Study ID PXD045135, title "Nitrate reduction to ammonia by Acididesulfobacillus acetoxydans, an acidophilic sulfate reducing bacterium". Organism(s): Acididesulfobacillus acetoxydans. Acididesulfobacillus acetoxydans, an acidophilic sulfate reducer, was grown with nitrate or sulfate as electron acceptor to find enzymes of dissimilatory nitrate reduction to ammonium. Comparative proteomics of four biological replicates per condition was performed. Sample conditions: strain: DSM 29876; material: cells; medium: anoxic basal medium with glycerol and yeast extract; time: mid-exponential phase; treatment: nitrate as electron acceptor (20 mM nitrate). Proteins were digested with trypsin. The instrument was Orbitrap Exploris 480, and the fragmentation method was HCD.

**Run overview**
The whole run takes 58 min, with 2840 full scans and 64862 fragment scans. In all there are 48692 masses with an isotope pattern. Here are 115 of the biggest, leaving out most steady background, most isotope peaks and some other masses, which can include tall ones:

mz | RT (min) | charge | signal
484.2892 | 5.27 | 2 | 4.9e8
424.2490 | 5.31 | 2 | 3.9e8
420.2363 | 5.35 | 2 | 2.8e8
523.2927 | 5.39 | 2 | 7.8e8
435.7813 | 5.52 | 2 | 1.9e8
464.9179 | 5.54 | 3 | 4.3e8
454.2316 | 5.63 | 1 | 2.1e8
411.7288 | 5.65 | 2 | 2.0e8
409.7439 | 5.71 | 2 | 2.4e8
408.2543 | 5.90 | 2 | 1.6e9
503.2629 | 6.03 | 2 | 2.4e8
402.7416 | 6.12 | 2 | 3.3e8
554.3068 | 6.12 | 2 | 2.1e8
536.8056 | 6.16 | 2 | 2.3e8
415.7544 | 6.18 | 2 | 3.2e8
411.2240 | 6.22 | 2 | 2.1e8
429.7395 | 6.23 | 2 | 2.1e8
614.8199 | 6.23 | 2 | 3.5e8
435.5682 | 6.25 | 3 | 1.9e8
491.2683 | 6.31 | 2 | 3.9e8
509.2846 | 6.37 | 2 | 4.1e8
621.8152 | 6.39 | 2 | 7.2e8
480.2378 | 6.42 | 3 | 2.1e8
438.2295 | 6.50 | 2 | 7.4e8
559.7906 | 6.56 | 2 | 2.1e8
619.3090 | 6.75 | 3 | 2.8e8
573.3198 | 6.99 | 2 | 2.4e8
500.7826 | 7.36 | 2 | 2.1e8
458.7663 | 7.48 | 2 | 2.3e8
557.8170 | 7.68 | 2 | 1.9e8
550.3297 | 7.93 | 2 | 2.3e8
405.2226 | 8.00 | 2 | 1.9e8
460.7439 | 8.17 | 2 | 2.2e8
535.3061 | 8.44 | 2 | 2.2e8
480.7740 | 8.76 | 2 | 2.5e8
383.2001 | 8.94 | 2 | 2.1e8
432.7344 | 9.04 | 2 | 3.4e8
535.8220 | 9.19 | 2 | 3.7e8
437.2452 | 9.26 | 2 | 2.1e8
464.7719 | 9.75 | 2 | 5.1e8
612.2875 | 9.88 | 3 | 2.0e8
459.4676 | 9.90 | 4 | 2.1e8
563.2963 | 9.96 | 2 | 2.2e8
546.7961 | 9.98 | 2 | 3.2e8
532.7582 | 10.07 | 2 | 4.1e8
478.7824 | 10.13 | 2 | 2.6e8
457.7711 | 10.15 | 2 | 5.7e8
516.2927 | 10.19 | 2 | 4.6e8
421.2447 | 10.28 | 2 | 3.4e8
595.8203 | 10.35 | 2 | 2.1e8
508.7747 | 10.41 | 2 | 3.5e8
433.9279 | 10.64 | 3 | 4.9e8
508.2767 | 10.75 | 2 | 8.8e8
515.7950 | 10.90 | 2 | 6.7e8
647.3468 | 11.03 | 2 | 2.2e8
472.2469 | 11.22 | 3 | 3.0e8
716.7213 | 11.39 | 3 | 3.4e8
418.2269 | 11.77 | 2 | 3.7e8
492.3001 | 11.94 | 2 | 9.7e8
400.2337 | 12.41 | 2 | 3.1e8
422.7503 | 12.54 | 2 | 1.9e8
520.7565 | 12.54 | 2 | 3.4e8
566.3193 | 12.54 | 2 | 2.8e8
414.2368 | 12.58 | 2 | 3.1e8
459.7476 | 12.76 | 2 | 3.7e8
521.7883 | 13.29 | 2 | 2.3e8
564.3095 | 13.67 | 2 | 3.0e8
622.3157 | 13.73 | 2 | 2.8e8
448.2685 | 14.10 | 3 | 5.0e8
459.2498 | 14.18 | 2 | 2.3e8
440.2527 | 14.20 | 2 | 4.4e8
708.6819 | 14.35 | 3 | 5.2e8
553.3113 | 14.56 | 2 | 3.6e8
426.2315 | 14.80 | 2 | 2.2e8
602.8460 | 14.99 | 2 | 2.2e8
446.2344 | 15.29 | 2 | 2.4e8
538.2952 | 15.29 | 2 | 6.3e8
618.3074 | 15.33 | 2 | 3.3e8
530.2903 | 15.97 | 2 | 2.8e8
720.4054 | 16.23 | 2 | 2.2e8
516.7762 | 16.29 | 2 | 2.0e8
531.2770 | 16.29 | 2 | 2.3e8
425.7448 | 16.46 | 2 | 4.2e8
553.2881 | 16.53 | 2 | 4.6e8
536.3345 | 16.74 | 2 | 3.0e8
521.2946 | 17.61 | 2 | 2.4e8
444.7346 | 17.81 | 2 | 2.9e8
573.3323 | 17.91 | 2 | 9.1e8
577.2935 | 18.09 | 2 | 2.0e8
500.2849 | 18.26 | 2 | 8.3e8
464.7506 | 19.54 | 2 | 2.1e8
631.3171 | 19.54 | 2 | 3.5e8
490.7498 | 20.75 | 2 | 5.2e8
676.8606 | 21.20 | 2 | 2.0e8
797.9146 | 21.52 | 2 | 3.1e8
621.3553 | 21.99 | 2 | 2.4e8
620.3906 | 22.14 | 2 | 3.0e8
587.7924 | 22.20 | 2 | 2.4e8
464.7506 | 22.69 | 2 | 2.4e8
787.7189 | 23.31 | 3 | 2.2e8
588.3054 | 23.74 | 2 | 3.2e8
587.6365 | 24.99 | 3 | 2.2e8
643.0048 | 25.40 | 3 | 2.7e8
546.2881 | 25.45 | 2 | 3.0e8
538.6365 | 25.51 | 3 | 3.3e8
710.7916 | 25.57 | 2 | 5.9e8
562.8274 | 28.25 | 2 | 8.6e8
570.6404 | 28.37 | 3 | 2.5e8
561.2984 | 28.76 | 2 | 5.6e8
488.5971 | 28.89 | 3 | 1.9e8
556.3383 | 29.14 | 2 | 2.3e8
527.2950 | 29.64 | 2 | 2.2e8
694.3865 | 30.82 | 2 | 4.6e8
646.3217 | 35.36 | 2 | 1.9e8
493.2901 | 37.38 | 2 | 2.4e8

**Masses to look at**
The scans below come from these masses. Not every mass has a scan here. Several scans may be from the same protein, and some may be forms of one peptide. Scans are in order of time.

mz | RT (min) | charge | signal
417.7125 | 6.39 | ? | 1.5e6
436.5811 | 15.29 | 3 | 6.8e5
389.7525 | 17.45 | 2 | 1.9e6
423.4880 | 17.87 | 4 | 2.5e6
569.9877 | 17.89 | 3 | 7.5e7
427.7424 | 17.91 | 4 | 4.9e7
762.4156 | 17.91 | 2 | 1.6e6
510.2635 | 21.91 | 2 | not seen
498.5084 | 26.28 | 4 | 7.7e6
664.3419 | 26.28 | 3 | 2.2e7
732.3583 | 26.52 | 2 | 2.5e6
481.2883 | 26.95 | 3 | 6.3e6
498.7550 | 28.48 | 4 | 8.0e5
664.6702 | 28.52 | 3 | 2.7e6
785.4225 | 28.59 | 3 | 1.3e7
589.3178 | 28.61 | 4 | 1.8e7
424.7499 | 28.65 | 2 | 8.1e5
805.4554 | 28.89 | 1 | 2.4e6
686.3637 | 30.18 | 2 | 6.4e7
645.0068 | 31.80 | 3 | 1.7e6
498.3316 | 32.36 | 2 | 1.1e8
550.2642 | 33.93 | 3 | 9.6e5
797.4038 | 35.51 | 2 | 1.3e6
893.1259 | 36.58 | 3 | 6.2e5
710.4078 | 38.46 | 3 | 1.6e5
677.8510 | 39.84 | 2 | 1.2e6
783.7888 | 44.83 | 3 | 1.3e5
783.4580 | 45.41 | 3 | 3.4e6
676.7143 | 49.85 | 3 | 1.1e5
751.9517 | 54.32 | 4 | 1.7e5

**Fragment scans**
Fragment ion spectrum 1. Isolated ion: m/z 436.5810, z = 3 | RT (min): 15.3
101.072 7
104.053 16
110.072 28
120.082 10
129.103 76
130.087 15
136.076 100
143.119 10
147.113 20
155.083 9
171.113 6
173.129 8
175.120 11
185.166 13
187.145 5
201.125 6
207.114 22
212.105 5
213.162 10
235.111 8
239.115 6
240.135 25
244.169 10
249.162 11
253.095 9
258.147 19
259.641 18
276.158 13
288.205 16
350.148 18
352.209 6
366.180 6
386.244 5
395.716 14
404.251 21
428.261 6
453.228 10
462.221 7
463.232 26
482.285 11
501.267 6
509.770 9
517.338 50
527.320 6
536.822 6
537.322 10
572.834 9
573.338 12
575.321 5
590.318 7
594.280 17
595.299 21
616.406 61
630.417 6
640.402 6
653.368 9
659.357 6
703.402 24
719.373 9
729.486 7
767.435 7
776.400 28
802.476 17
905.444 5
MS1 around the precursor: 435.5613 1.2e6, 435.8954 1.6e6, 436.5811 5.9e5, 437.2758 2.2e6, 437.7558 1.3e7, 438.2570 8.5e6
Assignments: y1-H2O 129.103, y1-NH3 130.087, immonium Y 136.076, y1 147.113, a2 207.114, b2 235.111, y2-H2O 258.147, y2 276.158, y6²⁺ 352.209, y4 462.221, y10²⁺ 537.322, y11²⁺ 572.834, y11²⁺ iso1 573.338, y5 590.318, y6 703.402, y7 802.476
Peptide call: YASAIVLKADEK
Match confidence: almost certain, 99%
Competing matches: -
Source protein: CO dehydrogenase/acetyl-CoA synthase delta subunit, TIM barrel (DEACI_1303, A0A8S0VXF1)
Looks chimeric with: GSIVIGTVK, 2+, precursor 437.28. Ions: y4 404.251, y5 517.338, b6 527.320, y6 616.406

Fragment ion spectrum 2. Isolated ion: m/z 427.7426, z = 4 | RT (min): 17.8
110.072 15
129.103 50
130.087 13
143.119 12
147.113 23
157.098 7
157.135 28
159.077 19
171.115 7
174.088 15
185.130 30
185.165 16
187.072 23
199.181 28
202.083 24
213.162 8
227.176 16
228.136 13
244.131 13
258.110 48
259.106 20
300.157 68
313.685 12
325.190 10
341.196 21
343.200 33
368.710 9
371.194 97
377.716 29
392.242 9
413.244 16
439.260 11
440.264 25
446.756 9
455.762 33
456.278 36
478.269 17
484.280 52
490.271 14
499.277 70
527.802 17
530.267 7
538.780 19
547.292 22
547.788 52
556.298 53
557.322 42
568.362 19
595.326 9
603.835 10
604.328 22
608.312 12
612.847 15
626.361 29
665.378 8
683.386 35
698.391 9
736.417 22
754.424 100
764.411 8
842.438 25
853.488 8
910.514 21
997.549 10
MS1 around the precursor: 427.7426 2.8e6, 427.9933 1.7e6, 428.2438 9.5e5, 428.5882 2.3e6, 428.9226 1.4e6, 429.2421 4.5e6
Assignments: immonium H 110.072, y1-H2O 129.103, y1-NH3 130.087, int. VA-CO 143.119, y1 147.113, int. GV 157.098, a2 157.135, int. AD-CO 159.077, int. VA 171.115, int. NS-CO 174.088, b2 185.130, int. AD 187.072, int. LL-CO 199.181, int. NS 202.083, int. LL 227.176, int. LN 228.136, int. DK 244.131, int. ADA 258.110, int. NSG 259.106, b3 300.157, y3 341.196, a4 343.200, y7-H2O²⁺ 368.710, b4 371.194, y7²⁺ 377.716, int. DALL 413.244, y4 440.264, y9-H2O²⁺ 446.756, y9²⁺ 455.762, b5 484.280, y10-H2O²⁺ 490.271, y10²⁺ 499.277, y11-H2O²⁺ 547.292, y11-NH3²⁺ 547.788, y11²⁺ 556.298, y5 568.362, y12-H2O²⁺ 603.835, y12-NH3²⁺ 604.328, y12²⁺ 612.847, y6-H2O 665.378, y6 683.386, y7-H2O 736.417, y7 754.424, y8 853.488, y9 910.514, y10 997.549
Peptide call: IADALLNSGVADKVGHK
Match confidence: almost certain, 99%
Competing matches: -
Source protein: CO dehydrogenase/acetyl-CoA synthase delta subunit, TIM barrel (DEACI_1303, A0A8S0VXF1)

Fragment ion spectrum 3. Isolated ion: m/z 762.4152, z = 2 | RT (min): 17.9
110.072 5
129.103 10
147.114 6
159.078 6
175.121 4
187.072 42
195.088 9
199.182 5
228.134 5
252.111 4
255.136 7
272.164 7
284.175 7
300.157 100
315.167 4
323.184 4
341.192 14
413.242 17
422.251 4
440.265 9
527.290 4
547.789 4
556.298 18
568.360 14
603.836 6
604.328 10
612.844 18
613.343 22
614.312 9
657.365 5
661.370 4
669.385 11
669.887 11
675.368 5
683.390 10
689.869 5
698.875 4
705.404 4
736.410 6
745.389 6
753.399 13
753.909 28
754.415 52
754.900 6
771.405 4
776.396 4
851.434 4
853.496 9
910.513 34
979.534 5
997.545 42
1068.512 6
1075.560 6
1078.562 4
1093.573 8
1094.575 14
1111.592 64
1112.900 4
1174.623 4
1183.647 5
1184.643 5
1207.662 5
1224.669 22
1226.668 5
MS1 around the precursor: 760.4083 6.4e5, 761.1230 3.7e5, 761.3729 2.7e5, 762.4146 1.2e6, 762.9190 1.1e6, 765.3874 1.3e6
Relative to scan 2, the neutral mass is about 184.13 Da lighter. The two peak together, so the shorter may have broken off the longer in the ion source. Recurring here: scan 2's y5, y6, y7, y8, y9, y10, y11²⁺ and y12²⁺. Moved by the same mass: scan 2's b4 to 187.072 (b2 here), b5 to 300.157 (b3 here).
Assignments: immonium H 110.072, y1-H2O 129.103, y1 147.114, a2 159.078, b2 187.072, int. GH 195.088, int. LN 228.134, a3 272.164, y2 284.175, b3 300.157, int. LNS 315.167, y3-H2O 323.184, y3 341.192, b4 413.242, y4-H2O 422.251, y4 440.265, b5 527.290, y11-NH3²⁺ 547.789, y11²⁺ 556.298, y5 568.360, y12-H2O²⁺ 603.836, y12-NH3²⁺ 604.328, y12²⁺ 612.844, y12²⁺ iso1 613.343, b6 614.312, y13²⁺ 669.385, y13²⁺ iso1 669.887, y6 683.390, y7-H2O 736.410, precursor-H2O²⁺ 753.399, precursor-NH3²⁺ 753.909, y7 754.415, y8 853.496, y9 910.513, y10-H2O 979.534, y10 997.545, y11-H2O 1093.573, y11-NH3 1094.575, y11 1111.592, b12 1183.647, b12 iso1 1184.643, y12-NH3 1207.662, y12 1224.669
Peptide call: DALLNSGVADKVGHK
Match confidence: almost certain, 99%
Competing matches: -
Source protein: CO dehydrogenase/acetyl-CoA synthase delta subunit, TIM barrel (DEACI_1303, A0A8S0VXF1)

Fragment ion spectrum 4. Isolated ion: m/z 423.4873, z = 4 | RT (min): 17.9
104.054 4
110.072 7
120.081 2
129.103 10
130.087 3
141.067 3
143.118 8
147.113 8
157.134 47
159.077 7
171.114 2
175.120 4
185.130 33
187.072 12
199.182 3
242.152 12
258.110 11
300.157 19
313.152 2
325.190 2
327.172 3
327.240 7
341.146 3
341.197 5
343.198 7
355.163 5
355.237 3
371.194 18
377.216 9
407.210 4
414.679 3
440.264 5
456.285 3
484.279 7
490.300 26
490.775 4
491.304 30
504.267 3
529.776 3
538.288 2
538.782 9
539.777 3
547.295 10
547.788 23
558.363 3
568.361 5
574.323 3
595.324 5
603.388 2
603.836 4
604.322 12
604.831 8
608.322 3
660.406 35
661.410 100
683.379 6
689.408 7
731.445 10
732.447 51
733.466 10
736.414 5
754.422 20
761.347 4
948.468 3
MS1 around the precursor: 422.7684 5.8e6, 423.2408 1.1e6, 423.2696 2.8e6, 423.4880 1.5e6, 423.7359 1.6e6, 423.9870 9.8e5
Compared with scan 2, this peptide measures about 17.02 Da lighter. Recurring here: that scan's b4, b5, y1, y3, y4, y5, y6 and y7. Moved by the same mass, divided by the ion's charge: scan 2's y11²⁺ to 547.788, y12²⁺ to 604.322.
Assignments: immonium H 110.072, y1-H2O 129.103, y1-NH3 130.087, y1 147.113, a2 157.134, b2 185.130, int. ADA 258.110, b3 300.157, int. N(-nh3)SGV 341.146, y3 341.197, a4 343.198, int. LN(-nh3)SG 355.163, b4 371.194, y4 440.264, a5 456.285, b5 484.279, y11-H2O²⁺ 538.782, y11²⁺ 547.788, y5 568.361, y12-H2O²⁺ 595.324, y12²⁺ 604.322, y6 683.379, y7-H2O 736.414, y7 754.422
Peptide call: IADALLN(-nh3)SGVADKVGHK
Match confidence: more likely than not, 70%
Competing matches: -
Source protein: CO dehydrogenase/acetyl-CoA synthase delta subunit, TIM barrel (DEACI_1303, A0A8S0VXF1), if the peptide is right

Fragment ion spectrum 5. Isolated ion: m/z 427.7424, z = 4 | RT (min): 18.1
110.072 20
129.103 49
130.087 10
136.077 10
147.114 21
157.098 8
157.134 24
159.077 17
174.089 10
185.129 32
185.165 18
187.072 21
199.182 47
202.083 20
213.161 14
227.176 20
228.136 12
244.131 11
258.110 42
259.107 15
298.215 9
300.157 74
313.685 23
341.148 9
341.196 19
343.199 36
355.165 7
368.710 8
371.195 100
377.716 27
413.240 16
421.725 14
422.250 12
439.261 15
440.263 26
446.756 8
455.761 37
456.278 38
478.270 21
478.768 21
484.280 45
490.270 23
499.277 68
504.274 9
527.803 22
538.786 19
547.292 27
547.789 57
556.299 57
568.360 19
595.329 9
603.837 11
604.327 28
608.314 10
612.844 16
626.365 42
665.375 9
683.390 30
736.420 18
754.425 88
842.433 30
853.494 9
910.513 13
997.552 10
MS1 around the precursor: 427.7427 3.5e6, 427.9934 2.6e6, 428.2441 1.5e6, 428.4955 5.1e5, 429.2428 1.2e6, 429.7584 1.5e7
Same precursor as scan 2 and at about the same time. Recurring here: scan 2's y7²⁺, y8, y9, y9²⁺, y10, y10²⁺, y11²⁺ and y12²⁺.
Assignments: immonium H 110.072, y1-H2O 129.103, y1-NH3 130.087, y1 147.114, int. GV 157.098, a2 157.134, int. AD-CO 159.077, int. NS-CO 174.089, b2 185.129, int. AD 187.072, int. LL-CO 199.182, int. NS 202.083, int. LL 227.176, int. LN 228.136, int. DK 244.131, int. ADA 258.110, int. NSG 259.107, int. ALL 298.215, b3 300.157, y3 341.196, a4 343.199, y7-H2O²⁺ 368.710, b4 371.195, y7²⁺ 377.716, int. DALL 413.240, y4 440.263, y9-H2O²⁺ 446.756, y9²⁺ 455.761, b5 484.280, y10-H2O²⁺ 490.270, y10²⁺ 499.277, y11-H2O²⁺ 547.292, y11-NH3²⁺ 547.789, y11²⁺ 556.299, y5 568.360, y12-H2O²⁺ 603.837, y12-NH3²⁺ 604.327, y12²⁺ 612.844, y6-H2O 665.375, y6 683.390, y7-H2O 736.420, y7 754.425, y8 853.494, y9 910.513, y10 997.552
Peptide call: IADALLNSGVADKVGHK
Match confidence: almost certain, 99%
Competing matches: -
Source protein: CO dehydrogenase/acetyl-CoA synthase delta subunit, TIM barrel (DEACI_1303, A0A8S0VXF1)

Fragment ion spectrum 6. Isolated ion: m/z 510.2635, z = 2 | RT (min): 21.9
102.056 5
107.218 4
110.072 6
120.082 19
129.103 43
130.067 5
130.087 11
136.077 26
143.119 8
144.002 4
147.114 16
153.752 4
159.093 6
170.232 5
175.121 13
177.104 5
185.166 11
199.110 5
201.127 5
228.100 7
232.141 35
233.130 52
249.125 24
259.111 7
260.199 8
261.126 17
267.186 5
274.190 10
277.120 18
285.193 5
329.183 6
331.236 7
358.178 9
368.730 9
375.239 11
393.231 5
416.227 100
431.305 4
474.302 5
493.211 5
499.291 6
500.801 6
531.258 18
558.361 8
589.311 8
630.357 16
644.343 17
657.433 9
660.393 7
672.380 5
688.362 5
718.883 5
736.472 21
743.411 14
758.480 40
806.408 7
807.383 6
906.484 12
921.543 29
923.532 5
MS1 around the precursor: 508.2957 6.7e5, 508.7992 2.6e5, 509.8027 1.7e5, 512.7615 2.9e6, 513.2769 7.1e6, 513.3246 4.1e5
Assignments: a1 102.056, immonium F 120.082, y1 175.121, a2 249.125, b2-H2O 259.111, b2 277.120, b3-H2O 358.178, y4 416.227, y5 531.258, y6 644.343, y7 743.411
Peptide call: EFVLDPGSR
Match confidence: almost certain, 99%
Competing matches: -
Source protein: CO dehydrogenase/acetyl-CoA synthase delta subunit, TIM barrel (DEACI_1303, A0A8S0VXF1)

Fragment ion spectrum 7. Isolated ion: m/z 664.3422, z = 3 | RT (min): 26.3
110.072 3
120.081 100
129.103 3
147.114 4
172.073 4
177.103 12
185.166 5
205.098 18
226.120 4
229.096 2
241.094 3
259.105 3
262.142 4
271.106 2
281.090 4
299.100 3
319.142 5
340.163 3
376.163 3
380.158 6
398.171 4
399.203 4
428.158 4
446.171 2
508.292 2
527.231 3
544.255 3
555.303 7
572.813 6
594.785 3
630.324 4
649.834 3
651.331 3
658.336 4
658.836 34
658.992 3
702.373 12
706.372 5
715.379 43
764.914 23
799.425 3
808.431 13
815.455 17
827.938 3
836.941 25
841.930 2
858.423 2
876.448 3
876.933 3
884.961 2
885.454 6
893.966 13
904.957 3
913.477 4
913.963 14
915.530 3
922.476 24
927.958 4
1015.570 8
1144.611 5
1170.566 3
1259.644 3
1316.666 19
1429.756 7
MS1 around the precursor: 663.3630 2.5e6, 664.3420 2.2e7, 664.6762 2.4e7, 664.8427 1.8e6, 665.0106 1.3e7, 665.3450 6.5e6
Assignments: immonium H 110.072, immonium F 120.081, y1-H2O 129.103, y1 147.114, int. GN 172.073, a2 177.103, b2 205.098, int. GNG 229.096, int. NGS-H2O 241.094, int. NGS 259.105, y2 262.142, b3 319.142, b4 376.163, y3 399.203, b5-NH3 446.171, y8²⁺ 508.292, b6-H2O 544.255, y4 555.303, y9²⁺ 572.813, y10²⁺ 630.324, y11-H2O²⁺ 649.834, precursor-H2O³⁺ 658.336, y11²⁺ 658.836, y5 702.373, y12-H2O²⁺ 706.372, y12²⁺ 715.379, y13²⁺ 764.914, y14-H2O²⁺ 799.425, y14²⁺ 808.431, y6 815.455, y15-H2O²⁺ 827.938, y15²⁺ 836.941, y16-H2O²⁺ 884.961, y16-NH3²⁺ 885.454, y16²⁺ 893.966, y17-H2O²⁺ 913.477, y17²⁺ 922.476, y8 1015.570, y9 1144.611, y10 1259.644, y11 1316.666, y12 1429.756
Peptide call: FGNGSVLGDETVLFRHDK
Match confidence: almost certain, 99%
Competing matches: -
Source protein: CO dehydrogenase/acetyl-CoA synthase delta subunit, TIM barrel (DEACI_1303, A0A8S0VXF1)

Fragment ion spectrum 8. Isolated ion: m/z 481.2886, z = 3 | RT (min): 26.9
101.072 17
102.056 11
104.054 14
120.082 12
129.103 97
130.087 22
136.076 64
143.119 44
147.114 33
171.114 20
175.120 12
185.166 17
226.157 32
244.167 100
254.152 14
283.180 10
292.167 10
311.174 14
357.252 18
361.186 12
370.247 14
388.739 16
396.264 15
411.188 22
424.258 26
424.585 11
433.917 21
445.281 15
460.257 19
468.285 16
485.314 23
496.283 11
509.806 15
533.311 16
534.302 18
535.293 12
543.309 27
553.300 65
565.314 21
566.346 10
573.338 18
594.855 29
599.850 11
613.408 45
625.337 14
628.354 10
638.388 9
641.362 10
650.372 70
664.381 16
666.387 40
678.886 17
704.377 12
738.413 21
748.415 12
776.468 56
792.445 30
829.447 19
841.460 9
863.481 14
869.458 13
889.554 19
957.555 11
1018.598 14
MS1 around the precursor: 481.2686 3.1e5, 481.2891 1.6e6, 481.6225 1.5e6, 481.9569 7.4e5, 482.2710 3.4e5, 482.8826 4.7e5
Assignments: immonium Q 101.072, immonium E 102.056, y1-H2O 129.103, y1-NH3 130.087, immonium Y 136.076, a2 143.119, y1 147.114, b2 171.114, a3 226.157, y2 244.167, b3 254.152, a4 283.180, int. YK 292.167, b4 311.174, y3 357.252, int. KQL 370.247, y6²⁺ 388.739, a5 396.264, b5 424.258, y11³⁺ 424.585, y7²⁺ 445.281, y4-NH3 468.285, y4 485.314, y8²⁺ 509.806, int. IYKQ 533.311, b10-H2O²⁺ 534.302, b6-H2O 535.293, b10²⁺ 543.309, b6 553.300, y9²⁺ 566.346, y10²⁺ 594.855, b11²⁺ 599.850, y5 613.408, a7 638.388, b7 666.387, y6 776.468, b8 829.447, y7 889.554, b9 957.555, y8 1018.598
Peptide call: GLT(-h2o)GLEIYKQLPK
Match confidence: highly likely, 90%
Competing matches: -
Source protein: CO dehydrogenase/acetyl-CoA synthase delta subunit, TIM barrel (DEACI_1303, A0A8S0VXF1)

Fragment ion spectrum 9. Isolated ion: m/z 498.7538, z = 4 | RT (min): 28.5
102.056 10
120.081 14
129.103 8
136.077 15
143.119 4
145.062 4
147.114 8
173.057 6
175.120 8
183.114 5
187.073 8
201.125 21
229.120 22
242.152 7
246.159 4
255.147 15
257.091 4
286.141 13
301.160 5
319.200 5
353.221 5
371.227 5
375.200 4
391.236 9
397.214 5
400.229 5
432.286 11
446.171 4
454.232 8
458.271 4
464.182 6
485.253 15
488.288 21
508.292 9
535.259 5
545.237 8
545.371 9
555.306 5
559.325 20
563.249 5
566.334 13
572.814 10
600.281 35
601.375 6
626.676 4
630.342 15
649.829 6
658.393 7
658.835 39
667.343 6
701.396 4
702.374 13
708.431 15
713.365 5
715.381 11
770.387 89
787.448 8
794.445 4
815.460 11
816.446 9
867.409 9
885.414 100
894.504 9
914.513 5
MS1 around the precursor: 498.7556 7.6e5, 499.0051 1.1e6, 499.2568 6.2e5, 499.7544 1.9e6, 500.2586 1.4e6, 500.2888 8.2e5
Compared with scan 7, this peptide measures about 0.98 Da heavier. The peaks in common include that scan's y1, y4, y5, y6, y8²⁺, y9²⁺, y11²⁺ and y12²⁺.
Assignments: immonium E 102.056, immonium F 120.081, y1-H2O 129.103, y1 147.114, b5-H2O 446.171, b5 464.182, y8²⁺ 508.292, a6 535.259, b6-H2O 545.237, y4 555.306, b6 563.249, y9²⁺ 572.814, y11-H2O²⁺ 649.829, y11²⁺ 658.835, y5 702.374, y12²⁺ 715.381, y6 815.460
Peptide call: FGN(deam)GSVLGDETVLFRHDK
Match confidence: highly likely, 90%
Competing matches: -
Source protein: CO dehydrogenase/acetyl-CoA synthase delta subunit, TIM barrel (DEACI_1303, A0A8S0VXF1)

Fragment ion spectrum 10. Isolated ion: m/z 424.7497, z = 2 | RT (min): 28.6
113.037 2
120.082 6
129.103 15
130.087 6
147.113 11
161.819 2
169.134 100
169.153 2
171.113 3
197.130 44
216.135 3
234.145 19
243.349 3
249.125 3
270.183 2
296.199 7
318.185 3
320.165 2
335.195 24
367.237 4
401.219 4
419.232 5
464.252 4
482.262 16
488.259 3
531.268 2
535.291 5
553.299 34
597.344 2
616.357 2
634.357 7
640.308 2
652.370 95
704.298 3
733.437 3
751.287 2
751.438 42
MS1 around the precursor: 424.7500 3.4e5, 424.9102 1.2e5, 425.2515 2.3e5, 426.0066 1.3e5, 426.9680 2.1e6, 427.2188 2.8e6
Assignments: immonium F 120.082, y1-H2O 129.103, y1-NH3 130.087, y1 147.113, a2 169.134, int. VA 171.113, b2 197.130, y2-H2O 216.135, y2 234.145, int. FT 249.125, int. VVA 270.183, b3 296.199, int. VAF 318.185, y3 335.195, b4 367.237, int. VAFT 419.232, y4-H2O 464.252, y4 482.262, y5-H2O 535.291, y5 553.299, b6-H2O 597.344, y6-H2O 634.357, y6 652.370, y7 751.438
Peptide call: PVVAFTSK
Match confidence: almost certain, 99%
Competing matches: -
Source protein: CO dehydrogenase/acetyl-CoA synthase delta subunit, TIM barrel (DEACI_1303, A0A8S0VXF1)

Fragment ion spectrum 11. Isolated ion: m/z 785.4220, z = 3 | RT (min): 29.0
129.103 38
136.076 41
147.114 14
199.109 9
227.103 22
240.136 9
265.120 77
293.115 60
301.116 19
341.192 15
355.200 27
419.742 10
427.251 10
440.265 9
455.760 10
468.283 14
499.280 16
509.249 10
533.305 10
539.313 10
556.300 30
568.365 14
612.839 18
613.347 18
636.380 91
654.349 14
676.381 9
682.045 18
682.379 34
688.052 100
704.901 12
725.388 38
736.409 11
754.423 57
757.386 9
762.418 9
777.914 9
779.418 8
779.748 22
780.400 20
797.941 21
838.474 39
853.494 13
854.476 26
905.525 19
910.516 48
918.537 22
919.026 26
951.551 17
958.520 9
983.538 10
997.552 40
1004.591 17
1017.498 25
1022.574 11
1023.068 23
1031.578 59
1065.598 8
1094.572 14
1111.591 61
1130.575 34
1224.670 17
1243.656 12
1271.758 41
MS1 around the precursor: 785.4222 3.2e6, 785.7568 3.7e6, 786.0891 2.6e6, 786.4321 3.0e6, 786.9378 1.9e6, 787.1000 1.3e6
Relative to scan 2, this peptide measures about 646.30 Da heavier. The peaks in common include that scan's y7, y8, y9, y9²⁺, y10, y10²⁺, y11²⁺ and y12²⁺. Shifted by that mass: that scan's b4 to 1017.498 (b9 here), b5 to 1130.575 (b10 here).
Assignments: y1-H2O 129.103, immonium Y 136.076, y1 147.114, int. EP-CO 199.109, int. EP 227.103, a2 265.120, b2 293.115, y3 341.192, int. PEK 355.200, y8²⁺ 427.251, y4 440.265, y9²⁺ 455.760, int. PEKI 468.283, y10²⁺ 499.280, b9²⁺ 509.249, y11²⁺ 556.300, y5 568.365, y12²⁺ 612.839, int. PEKIAD 654.349, y20³⁺ 688.052, y14²⁺ 704.901, y7-H2O 736.409, y7 754.423, y15²⁺ 762.418, precursor-H2O³⁺ 779.418, precursor-NH3³⁺ 779.748, y16²⁺ 797.941, y8 853.494, y17²⁺ 854.476, y9 910.516, y18²⁺ 918.537, y10 997.552, b9 1017.498, y20-H2O²⁺ 1022.574, y20-NH3²⁺ 1023.068, y20²⁺ 1031.578, y11-NH3 1094.572, y11 1111.591, b10 1130.575, y12 1224.670, b11 1243.656
Peptide call: YEPEKIADALLNSGVADKVGHK
Match confidence: almost certain, 99%
Competing matches: -
Source protein: CO dehydrogenase/acetyl-CoA synthase delta subunit, TIM barrel (DEACI_1303, A0A8S0VXF1)

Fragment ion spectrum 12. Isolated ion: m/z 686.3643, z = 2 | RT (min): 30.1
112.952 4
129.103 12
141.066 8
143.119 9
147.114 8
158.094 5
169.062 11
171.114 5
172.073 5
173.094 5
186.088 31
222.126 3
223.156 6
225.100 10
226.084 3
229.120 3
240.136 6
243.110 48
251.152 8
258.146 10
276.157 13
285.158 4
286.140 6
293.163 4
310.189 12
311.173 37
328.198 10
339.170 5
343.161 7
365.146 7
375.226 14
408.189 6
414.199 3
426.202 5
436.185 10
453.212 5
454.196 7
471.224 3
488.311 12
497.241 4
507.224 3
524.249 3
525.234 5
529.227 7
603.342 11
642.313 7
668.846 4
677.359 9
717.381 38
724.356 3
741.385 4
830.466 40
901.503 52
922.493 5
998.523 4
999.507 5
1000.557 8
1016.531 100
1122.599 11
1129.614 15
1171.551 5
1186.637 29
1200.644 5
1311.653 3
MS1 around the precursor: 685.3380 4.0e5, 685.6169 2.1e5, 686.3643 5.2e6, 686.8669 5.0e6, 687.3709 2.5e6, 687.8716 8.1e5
Assignments: y1-H2O 129.103, int. GL-CO 143.119, y1 147.114, a2 158.094, b2-NH3 169.062, int. GL 171.114, int. NG 172.073, b2 186.088, b3-H2O 225.100, b3-NH3 226.084, int. LD 229.120, b3 243.110, y2-H2O 258.146, y2 276.157, int. NGL 285.158, int. GLD 286.140, b4-NH3 339.170, int. LND 343.161, y3 375.226, int. DALN 414.199, b5-H2O 453.212, b5-NH3 454.196, b5 471.224, y4 488.311, b6-H2O 524.249, b6-NH3 525.234, y5 603.342, precursor-H2O²⁺ 677.359, y6 717.381, y7 830.466, y8 901.503, y9-H2O 998.523, y9-NH3 999.507, y9 1016.531, y10 1129.614, y11 1186.637
Peptide call: ANGLDALNDLVEK
Match confidence: almost certain, 99%
Competing matches: -
Source protein: CO dehydrogenase/acetyl-CoA synthase delta subunit, TIM barrel (DEACI_1303, A0A8S0VXF1)

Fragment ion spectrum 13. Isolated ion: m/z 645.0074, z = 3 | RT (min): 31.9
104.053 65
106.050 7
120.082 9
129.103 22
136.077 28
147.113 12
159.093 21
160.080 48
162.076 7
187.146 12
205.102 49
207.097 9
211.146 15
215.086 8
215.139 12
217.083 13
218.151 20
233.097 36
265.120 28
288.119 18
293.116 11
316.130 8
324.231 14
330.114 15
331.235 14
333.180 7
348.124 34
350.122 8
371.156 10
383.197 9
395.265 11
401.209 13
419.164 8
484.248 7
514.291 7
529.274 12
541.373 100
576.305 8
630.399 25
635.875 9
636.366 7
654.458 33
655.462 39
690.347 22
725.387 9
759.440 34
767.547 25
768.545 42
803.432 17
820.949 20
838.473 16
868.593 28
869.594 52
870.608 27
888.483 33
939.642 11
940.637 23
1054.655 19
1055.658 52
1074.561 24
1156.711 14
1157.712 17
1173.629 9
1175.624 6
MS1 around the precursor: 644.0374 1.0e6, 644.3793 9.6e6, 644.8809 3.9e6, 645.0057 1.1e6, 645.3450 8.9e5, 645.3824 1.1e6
Relative to scan 11, this peptide measures about 421.24 Da lighter. Recurring here: that scan's b2 and y1. Shifted by that mass, divided by the ion's charge: scan 11's y7 to 333.180 (y3 here), y10 to 576.305 (y6 here), y11 to 690.347 (y7 here), y12 to 803.432 (y8 here), y20²⁺ to 820.949 (y16²⁺ here).
Assignments: y1-H2O 129.103, immonium Y 136.077, y1 147.113, a2 265.120, b2 293.116, y3 333.180, y6 576.305, y7 690.347, y8 803.432, y16²⁺ 820.949, y12 1173.629
Peptide call: YEPEKIADALLNSGVADK
Match confidence: highly likely, 90%
Competing matches: -
Source protein: CO dehydrogenase/acetyl-CoA synthase delta subunit, TIM barrel (DEACI_1303, A0A8S0VXF1)
Looks chimeric with: MTDATLIPLIAK, 2+, precursor 643.88. Ions: y2 218.151, b2 233.097, y3 331.235, b3 348.124, b4 419.164, y5 541.373, y6 654.458, y7 767.547, y8 868.593, y10 1054.655

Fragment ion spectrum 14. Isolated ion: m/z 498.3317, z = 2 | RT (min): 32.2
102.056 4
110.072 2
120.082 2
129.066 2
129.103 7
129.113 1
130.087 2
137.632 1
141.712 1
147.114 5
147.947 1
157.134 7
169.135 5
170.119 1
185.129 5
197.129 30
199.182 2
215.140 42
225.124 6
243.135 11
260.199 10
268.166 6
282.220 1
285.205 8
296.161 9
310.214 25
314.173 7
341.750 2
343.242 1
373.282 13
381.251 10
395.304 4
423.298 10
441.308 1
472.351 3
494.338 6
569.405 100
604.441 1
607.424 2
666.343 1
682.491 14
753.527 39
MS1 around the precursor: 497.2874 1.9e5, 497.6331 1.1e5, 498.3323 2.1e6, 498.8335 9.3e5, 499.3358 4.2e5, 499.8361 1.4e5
Assignments: a1 102.056, y1-H2O 129.103, y1-NH3 130.087, y1 147.114, int. LA-CO 157.134, int. PV-CO 169.135, int. LA 185.129, int. PV 197.129, a2 215.140, b2-H2O 225.124, b2 243.135, y2 260.199, y5²⁺ 285.205, b3-H2O 296.161, int. LPV 310.214, b3 314.173, y6²⁺ 341.750, y3 373.282, int. ALPV 381.251, int. LPVI 423.298, y4 472.351, y5 569.405, y6 682.491, y7 753.527
Peptide call: ELALPVILK
Match confidence: almost certain, 99%
Competing matches: -
Source protein: CO dehydrogenase/acetyl-CoA synthase delta subunit, TIM barrel (DEACI_1303, A0A8S0VXF1)

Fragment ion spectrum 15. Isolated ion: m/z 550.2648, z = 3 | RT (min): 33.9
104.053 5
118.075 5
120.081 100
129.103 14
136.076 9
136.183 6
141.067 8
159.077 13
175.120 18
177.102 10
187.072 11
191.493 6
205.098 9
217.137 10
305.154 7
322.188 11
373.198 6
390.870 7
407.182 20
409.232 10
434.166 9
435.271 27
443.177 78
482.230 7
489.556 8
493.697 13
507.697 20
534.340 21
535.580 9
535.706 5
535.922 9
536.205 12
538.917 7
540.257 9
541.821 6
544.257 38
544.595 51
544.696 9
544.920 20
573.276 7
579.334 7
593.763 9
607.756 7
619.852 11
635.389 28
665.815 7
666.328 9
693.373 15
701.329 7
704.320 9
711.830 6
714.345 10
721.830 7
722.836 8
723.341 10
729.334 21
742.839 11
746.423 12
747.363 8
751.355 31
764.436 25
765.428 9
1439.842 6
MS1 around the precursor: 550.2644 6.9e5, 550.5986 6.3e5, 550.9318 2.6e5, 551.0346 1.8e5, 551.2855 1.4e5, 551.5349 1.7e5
Compared with scan 7, this peptide measures about 342.23 Da lighter. Shared peaks include that scan's b2. Shifted by that mass, divided by the ion's charge: scan 7's y12²⁺ to 544.257 (y9²⁺ here), y15²⁺ to 665.815 (y12²⁺ here), y16²⁺ to 722.836 (y13²⁺ here), y17²⁺ to 751.355 (y14²⁺ here).
Assignments: immonium F 120.081, y1 175.120, a2 177.102, b2 205.098, y2 322.188, y3 435.271, y13³⁺ 482.230, y4 534.340, y9²⁺ 544.257, precursor-NH3³⁺ 544.595, y5 635.389, y12²⁺ 665.815, b8-H2O 714.345, y13²⁺ 722.836, y13²⁺ iso1 723.341, y14-NH3²⁺ 742.839, y6-H2O 746.423, y14²⁺ 751.355, y6 764.436
Peptide call: FGNGSVLGDETVLFR + a calcium ion in place of two protons (+37.947 Da) (site open)
Match confidence: highly likely, 90%
Competing matches: -
Source protein: CO dehydrogenase/acetyl-CoA synthase delta subunit, TIM barrel (DEACI_1303, A0A8S0VXF1)

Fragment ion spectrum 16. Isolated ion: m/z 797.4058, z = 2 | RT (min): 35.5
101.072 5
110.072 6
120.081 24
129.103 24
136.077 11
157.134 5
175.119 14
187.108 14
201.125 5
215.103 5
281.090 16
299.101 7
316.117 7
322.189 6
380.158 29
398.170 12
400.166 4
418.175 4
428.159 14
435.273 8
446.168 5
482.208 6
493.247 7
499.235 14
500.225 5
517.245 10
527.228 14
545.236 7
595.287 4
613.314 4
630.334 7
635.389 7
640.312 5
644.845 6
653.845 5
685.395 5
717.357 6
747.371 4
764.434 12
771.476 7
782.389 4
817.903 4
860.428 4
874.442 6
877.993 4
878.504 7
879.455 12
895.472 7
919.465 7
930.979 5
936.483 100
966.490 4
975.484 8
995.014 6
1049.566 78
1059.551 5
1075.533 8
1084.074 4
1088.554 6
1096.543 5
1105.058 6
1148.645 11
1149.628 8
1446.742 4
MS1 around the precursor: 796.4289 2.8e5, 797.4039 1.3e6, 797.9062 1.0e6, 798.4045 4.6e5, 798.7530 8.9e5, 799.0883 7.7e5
Relative to scan 15, this peptide measures about 54.98 Da lighter. Recurring here: that scan's y1, y2, y3, y5 and y6.
Assignments: immonium F 120.081, y1 175.119, int. SV 187.108, int. TV 201.125, int. GN(-nh3)GS 299.101, y2 322.189, a5 418.175, b5-H2O 428.159, y3 435.273, b5 446.168, a6 517.245, b6-H2O 527.228, b6 545.236, y5 635.389, b7-H2O 640.312, y6 764.434, y7 879.455, y8-NH3 919.465, y8 936.483, y9 1049.566, y10 1148.645, y14 1446.742
Peptide call: FGN(-nh3)GSVLGDETVLFR
Match confidence: more likely than not, 70%
Competing matches: -
Source protein: CO dehydrogenase/acetyl-CoA synthase delta subunit, TIM barrel (DEACI_1303, A0A8S0VXF1), if the peptide is right

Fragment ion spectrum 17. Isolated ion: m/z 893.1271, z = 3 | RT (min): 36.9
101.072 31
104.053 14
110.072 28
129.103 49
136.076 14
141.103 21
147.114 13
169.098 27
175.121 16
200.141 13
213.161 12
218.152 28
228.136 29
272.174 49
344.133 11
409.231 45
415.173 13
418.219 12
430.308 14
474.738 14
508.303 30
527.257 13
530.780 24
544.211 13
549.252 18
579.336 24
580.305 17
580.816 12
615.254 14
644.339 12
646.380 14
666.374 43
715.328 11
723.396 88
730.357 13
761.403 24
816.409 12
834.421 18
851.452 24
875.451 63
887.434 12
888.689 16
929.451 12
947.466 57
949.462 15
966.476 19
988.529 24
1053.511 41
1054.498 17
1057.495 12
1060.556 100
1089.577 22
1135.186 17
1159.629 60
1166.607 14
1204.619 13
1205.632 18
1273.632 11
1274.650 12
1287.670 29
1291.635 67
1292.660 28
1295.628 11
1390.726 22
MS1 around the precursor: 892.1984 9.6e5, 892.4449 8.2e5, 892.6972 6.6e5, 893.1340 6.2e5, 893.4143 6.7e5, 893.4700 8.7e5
Assignments: immonium Q 101.072, immonium H 110.072, y1-H2O 129.103, immonium Y 136.076, y1 147.114, y2-H2O 200.141, int. VL 213.161, y2 218.152, int. VQ 228.136, y4 430.308, b9²⁺ 530.780, b4 549.252, b10²⁺ 580.305, b11²⁺ 644.339, y6 646.380, y7 761.403, y8 875.451, b8-H2O 929.451, b8 947.466, y9 988.529, b9 1060.556, y10 1089.577, b10 1159.629, y11 1204.619, y11 iso1 1205.632, y12-H2O 1273.632, b11 1287.670, y12 1291.635, y13 1390.726
Peptide call: TFYHPTTVLVQVSDTLNDTDLVAK
Match confidence: highly likely, 90%
Competing matches: -
Source protein: CO dehydrogenase/acetyl-CoA synthase delta subunit, TIM barrel (DEACI_1303, A0A8S0VXF1)

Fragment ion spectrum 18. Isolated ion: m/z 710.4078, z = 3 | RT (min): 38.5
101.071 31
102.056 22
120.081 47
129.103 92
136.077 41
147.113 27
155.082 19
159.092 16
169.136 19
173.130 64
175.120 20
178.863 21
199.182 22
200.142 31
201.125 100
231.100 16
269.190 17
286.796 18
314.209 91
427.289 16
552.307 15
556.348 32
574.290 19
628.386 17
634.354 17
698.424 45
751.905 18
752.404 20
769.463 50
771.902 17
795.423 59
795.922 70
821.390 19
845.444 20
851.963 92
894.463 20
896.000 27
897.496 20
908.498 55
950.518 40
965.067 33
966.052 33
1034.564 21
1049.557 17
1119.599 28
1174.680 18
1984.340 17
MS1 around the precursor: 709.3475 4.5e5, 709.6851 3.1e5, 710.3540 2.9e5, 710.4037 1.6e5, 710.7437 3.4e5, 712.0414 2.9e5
Assignments: immonium Q 101.071, y1-H2O 129.103, y1 147.113, a2 173.130, y2-H2O 200.142, b2 201.125, b3 314.209, b4 427.289, y6 556.348, y8 698.424, y16²⁺ 751.905, y16²⁺ iso1 752.404, y9 769.463, y17²⁺ 795.423, y17²⁺ iso1 795.922, y18²⁺ 851.963, y19²⁺ 908.498, b11 1119.599
Peptide call: SLLLLSDNVAALQAAAPAVAAK, carrying a sodium ion in place of a proton (+21.982 Da) at an undetermined site
Match confidence: about even, 40%
Competing matches: -
Source protein: CO dehydrogenase/acetyl-CoA synthase delta subunit, TIM barrel (DEACI_1303, A0A8S0VXF1), if the peptide is right

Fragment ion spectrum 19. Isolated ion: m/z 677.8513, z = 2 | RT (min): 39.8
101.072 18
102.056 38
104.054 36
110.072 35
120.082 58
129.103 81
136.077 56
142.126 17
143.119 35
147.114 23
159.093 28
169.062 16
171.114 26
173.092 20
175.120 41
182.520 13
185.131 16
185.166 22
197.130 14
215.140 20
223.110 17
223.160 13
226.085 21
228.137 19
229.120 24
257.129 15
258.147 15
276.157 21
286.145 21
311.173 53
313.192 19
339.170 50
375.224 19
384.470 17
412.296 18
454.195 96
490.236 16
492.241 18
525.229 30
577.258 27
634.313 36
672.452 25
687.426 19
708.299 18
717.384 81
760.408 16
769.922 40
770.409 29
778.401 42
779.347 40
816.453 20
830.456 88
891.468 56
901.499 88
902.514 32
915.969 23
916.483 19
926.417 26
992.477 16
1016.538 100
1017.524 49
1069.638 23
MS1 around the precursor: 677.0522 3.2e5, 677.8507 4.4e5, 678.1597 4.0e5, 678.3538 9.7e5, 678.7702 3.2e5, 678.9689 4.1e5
Relative to scan 12, the neutral mass is about 17.03 Da lighter. Recurring here: that scan's y1, y2, y3, y6, y7, y8 and y9. Shifted by that mass: that scan's b2 to 169.062, b3 to 226.085, b5 to 454.195.
Assignments: immonium E 102.056, y1-H2O 129.103, y1 147.114, b2 169.062, b3 226.085, y2-H2O 258.147, y2 276.157, a4 311.173, b4 339.170, y3 375.224, b5 454.195, b6 525.229, y6 717.384, y7 830.456, y8 901.499, y9 1016.538
Peptide call: AN(-nh3)GLDALNDLVEK
Match confidence: more likely than not, 70%
Competing matches: -
Source protein: CO dehydrogenase/acetyl-CoA synthase delta subunit, TIM barrel (DEACI_1303, A0A8S0VXF1), if the peptide is right

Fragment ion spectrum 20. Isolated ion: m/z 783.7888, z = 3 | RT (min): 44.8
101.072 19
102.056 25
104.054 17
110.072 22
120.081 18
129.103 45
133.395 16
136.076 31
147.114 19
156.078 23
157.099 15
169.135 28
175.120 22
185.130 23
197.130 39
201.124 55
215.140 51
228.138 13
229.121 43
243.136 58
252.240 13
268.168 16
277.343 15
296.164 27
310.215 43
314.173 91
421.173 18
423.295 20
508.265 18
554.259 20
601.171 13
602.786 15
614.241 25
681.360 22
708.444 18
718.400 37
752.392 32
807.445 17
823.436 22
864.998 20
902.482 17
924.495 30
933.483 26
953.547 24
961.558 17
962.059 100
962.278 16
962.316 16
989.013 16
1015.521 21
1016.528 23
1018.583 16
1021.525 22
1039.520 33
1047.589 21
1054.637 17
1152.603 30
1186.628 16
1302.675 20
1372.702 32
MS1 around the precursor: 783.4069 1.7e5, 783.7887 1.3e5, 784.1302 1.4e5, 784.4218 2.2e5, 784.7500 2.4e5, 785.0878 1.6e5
Against scan 12, the neutral mass is about 977.63 Da heavier. The peaks in common include that scan's y1, y9 and y11.
Assignments: a1 102.056, y1-H2O 129.103, y1 147.114, a2 215.140, b2 243.136, b3-H2O 296.164, int. LPV 310.215, b3 314.173, y15²⁺ 807.445, b17-H2O²⁺ 864.998, y18-NH3²⁺ 953.547, y18²⁺ 962.059, y9 1016.528, y19²⁺ 1018.583, y11 1186.628, y13 1372.702
Peptide call: ELALPVILKAN(deam)GLDALNDLVEK
Match confidence: highly likely, 85%
Competing matches: -
Source protein: CO dehydrogenase/acetyl-CoA synthase delta subunit, TIM barrel (DEACI_1303, A0A8S0VXF1)

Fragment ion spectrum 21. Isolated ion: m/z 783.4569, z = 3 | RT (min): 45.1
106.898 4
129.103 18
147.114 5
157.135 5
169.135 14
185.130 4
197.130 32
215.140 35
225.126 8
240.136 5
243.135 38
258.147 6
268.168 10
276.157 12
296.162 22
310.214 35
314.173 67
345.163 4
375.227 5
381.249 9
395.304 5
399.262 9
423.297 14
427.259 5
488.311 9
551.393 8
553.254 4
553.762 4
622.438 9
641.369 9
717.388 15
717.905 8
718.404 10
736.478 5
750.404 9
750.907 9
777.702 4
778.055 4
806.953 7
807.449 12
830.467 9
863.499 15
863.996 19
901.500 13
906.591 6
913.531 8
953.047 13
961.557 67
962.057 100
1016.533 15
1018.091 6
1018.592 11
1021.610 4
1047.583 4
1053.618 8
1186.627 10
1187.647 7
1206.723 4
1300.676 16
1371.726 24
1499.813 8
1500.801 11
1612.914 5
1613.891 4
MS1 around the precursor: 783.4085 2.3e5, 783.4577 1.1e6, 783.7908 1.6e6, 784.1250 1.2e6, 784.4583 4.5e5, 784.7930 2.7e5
Compared with scan 20, the neutral mass is about 1.00 Da lighter. Shared peaks include scan 20's b2, b3, y1, y9 and y11. Moved by the same mass, divided by the ion's charge: that scan's y13 to 1371.726, y15²⁺ to 806.953, y18²⁺ to 961.557, y19²⁺ to 1018.091.
Assignments: y1-H2O 129.103, y1 147.114, int. LA-CO 157.135, int. PV-CO 169.135, int. LA 185.130, int. PV 197.130, a2 215.140, b2-H2O 225.126, b2 243.135, y2-H2O 258.147, y2 276.157, b3-H2O 296.162, int. LPV 310.214, b3 314.173, y3 375.227, int. ALPV 381.249, a4 399.262, int. LPVI 423.297, b4 427.259, y4 488.311, int. PVILK 551.393, y6 717.388, y14²⁺ 750.404, y14²⁺ iso1 750.907, y15²⁺ 806.953, y15²⁺ iso1 807.449, y7 830.467, y16²⁺ 863.499, y16²⁺ iso1 863.996, y8 901.500, y18-NH3²⁺ 953.047, y18²⁺ 961.557, y18²⁺ iso1 962.057, y9 1016.533, y19²⁺ 1018.091, y19²⁺ iso1 1018.592, y20²⁺ 1053.618, y11 1186.627, y12 1300.676, y13 1371.726, y14 1499.813, y15 1612.914
Peptide call: ELALPVILKANGLDALNDLVEK
Match confidence: almost certain, 99%
Competing matches: -
Source protein: CO dehydrogenase/acetyl-CoA synthase delta subunit, TIM barrel (DEACI_1303, A0A8S0VXF1)

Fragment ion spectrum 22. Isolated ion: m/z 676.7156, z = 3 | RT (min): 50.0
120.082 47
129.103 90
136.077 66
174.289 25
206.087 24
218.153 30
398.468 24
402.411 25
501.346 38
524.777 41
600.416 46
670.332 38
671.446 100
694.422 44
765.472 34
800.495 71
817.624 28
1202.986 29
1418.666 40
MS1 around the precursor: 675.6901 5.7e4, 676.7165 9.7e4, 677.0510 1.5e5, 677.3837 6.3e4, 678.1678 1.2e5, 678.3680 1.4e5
Assignments: y1-H2O 129.103, immonium Y 136.077, y2 218.153, y5 501.346, b11-NH3²⁺ 524.777, y6 600.416, y7 671.446, b8 765.472, y8 800.495
Peptide call: KPLLGNAAEGNYEAVVALAK
Match confidence: highly likely, 90%
Competing matches: -
Source protein: CO dehydrogenase/acetyl-CoA synthase delta subunit, TIM barrel (DEACI_1303, A0A8S0VXF1)

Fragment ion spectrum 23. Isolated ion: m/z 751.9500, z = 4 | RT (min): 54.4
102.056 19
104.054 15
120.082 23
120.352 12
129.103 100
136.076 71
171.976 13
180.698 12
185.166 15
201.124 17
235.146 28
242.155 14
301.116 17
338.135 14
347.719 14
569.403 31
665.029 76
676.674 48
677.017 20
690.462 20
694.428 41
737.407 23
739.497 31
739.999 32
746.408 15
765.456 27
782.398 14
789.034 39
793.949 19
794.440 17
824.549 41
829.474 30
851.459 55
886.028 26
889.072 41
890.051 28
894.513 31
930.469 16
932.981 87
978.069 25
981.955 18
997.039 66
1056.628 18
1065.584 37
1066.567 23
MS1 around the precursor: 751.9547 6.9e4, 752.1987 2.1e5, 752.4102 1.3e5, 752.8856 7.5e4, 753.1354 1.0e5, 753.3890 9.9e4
Assignments: immonium E 102.056, y1-H2O 129.103, immonium Y 136.076, int. EGN 301.116, b7²⁺ 347.719, y5 569.403, b7 694.428, y14²⁺ 739.497, y14²⁺ iso1 739.999, y15²⁺ 789.034, y16²⁺ 824.549, y17²⁺ 889.072, b9 894.513, b20-NH3²⁺ 997.039, b11 1065.584
Peptide call: KPLLGNAAEGNYEAVVALAKELALPVILK
Match confidence: highly likely, 90%
Competing matches: -
Source protein: CO dehydrogenase/acetyl-CoA synthase delta subunit, TIM barrel (DEACI_1303, A0A8S0VXF1)

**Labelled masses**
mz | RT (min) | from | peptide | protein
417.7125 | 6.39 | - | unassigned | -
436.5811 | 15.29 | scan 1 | YASAIVLKADEK | CO dehydrogenase/acetyl-CoA synthase delta subunit, TIM barrel (A0A8S0VXF1)
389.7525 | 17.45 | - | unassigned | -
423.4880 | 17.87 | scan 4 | IADALLN(-nh3)SGVADKVGHK (uncertain) | CO dehydrogenase/acetyl-CoA synthase delta subunit, TIM barrel (A0A8S0VXF1), if the peptide is right
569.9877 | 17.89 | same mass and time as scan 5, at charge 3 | IADALLNSGVADKVGHK | CO dehydrogenase/acetyl-CoA synthase delta subunit, TIM barrel (A0A8S0VXF1)
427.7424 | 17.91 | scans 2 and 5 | IADALLNSGVADKVGHK | CO dehydrogenase/acetyl-CoA synthase delta subunit, TIM barrel (A0A8S0VXF1)
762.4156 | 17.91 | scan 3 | DALLNSGVADKVGHK | CO dehydrogenase/acetyl-CoA synthase delta subunit, TIM barrel (A0A8S0VXF1)
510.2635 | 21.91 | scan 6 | EFVLDPGSR | CO dehydrogenase/acetyl-CoA synthase delta subunit, TIM barrel (A0A8S0VXF1)
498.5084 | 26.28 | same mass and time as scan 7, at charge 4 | FGNGSVLGDETVLFRHDK | CO dehydrogenase/acetyl-CoA synthase delta subunit, TIM barrel (A0A8S0VXF1)
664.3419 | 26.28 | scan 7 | FGNGSVLGDETVLFRHDK | CO dehydrogenase/acetyl-CoA synthase delta subunit, TIM barrel (A0A8S0VXF1)
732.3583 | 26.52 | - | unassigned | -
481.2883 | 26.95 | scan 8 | GLT(-h2o)GLEIYKQLPK | CO dehydrogenase/acetyl-CoA synthase delta subunit, TIM barrel (A0A8S0VXF1)
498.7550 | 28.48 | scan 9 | FGN(deam)GSVLGDETVLFRHDK | CO dehydrogenase/acetyl-CoA synthase delta subunit, TIM barrel (A0A8S0VXF1)
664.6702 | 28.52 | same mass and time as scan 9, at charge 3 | FGN(deam)GSVLGDETVLFRHDK | CO dehydrogenase/acetyl-CoA synthase delta subunit, TIM barrel (A0A8S0VXF1)
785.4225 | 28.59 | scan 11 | YEPEKIADALLNSGVADKVGHK | CO dehydrogenase/acetyl-CoA synthase delta subunit, TIM barrel (A0A8S0VXF1)
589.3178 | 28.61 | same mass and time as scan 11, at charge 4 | YEPEKIADALLNSGVADKVGHK | CO dehydrogenase/acetyl-CoA synthase delta subunit, TIM barrel (A0A8S0VXF1)
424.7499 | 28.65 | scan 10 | PVVAFTSK | CO dehydrogenase/acetyl-CoA synthase delta subunit, TIM barrel (A0A8S0VXF1)
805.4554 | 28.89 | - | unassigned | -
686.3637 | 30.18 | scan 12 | ANGLDALNDLVEK | CO dehydrogenase/acetyl-CoA synthase delta subunit, TIM barrel (A0A8S0VXF1)
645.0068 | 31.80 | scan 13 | YEPEKIADALLNSGVADK | CO dehydrogenase/acetyl-CoA synthase delta subunit, TIM barrel (A0A8S0VXF1)
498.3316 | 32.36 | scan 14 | ELALPVILK | CO dehydrogenase/acetyl-CoA synthase delta subunit, TIM barrel (A0A8S0VXF1)
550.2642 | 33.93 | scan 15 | FGNGSVLGDETVLFR + a calcium ion in place of two protons (+37.947 Da) (site open) | CO dehydrogenase/acetyl-CoA synthase delta subunit, TIM barrel (A0A8S0VXF1)
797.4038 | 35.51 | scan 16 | FGN(-nh3)GSVLGDETVLFR (uncertain) | CO dehydrogenase/acetyl-CoA synthase delta subunit, TIM barrel (A0A8S0VXF1), if the peptide is right
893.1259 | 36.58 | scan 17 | TFYHPTTVLVQVSDTLNDTDLVAK | CO dehydrogenase/acetyl-CoA synthase delta subunit, TIM barrel (A0A8S0VXF1)
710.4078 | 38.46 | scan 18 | SLLLLSDNVAALQAAAPAVAAK with a sodium ion in place of a proton (+21.982 Da); the site is not settled (only a guess) | CO dehydrogenase/acetyl-CoA synthase delta subunit, TIM barrel (A0A8S0VXF1), if the peptide is right
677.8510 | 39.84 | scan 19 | AN(-nh3)GLDALNDLVEK (uncertain) | CO dehydrogenase/acetyl-CoA synthase delta subunit, TIM barrel (A0A8S0VXF1), if the peptide is right
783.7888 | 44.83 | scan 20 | ELALPVILKAN(deam)GLDALNDLVEK | CO dehydrogenase/acetyl-CoA synthase delta subunit, TIM barrel (A0A8S0VXF1)
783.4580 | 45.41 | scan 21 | ELALPVILKANGLDALNDLVEK | CO dehydrogenase/acetyl-CoA synthase delta subunit, TIM barrel (A0A8S0VXF1)
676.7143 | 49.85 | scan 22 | KPLLGNAAEGNYEAVVALAK | CO dehydrogenase/acetyl-CoA synthase delta subunit, TIM barrel (A0A8S0VXF1)
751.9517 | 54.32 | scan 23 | KPLLGNAAEGNYEAVVALAKELALPVILK | CO dehydrogenase/acetyl-CoA synthase delta subunit, TIM barrel (A0A8S0VXF1)

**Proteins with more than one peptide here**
- Scans 1, 2, 3, 5, 6, 7, 8, 9, 10, 11, 12, 13, 14, 15, 17, 20, 21, 22 and 23: 16 peptides of CO dehydrogenase/acetyl-CoA synthase delta subunit, TIM barrel (DEACI_1303, A0A8S0VXF1). These scans cover residues 2-14, 66-107, 176-217, 225-233, 260-267, 284-295 and 379-400 of its 443 residues. Scans 4, 16, 18 and 19 may belong here too.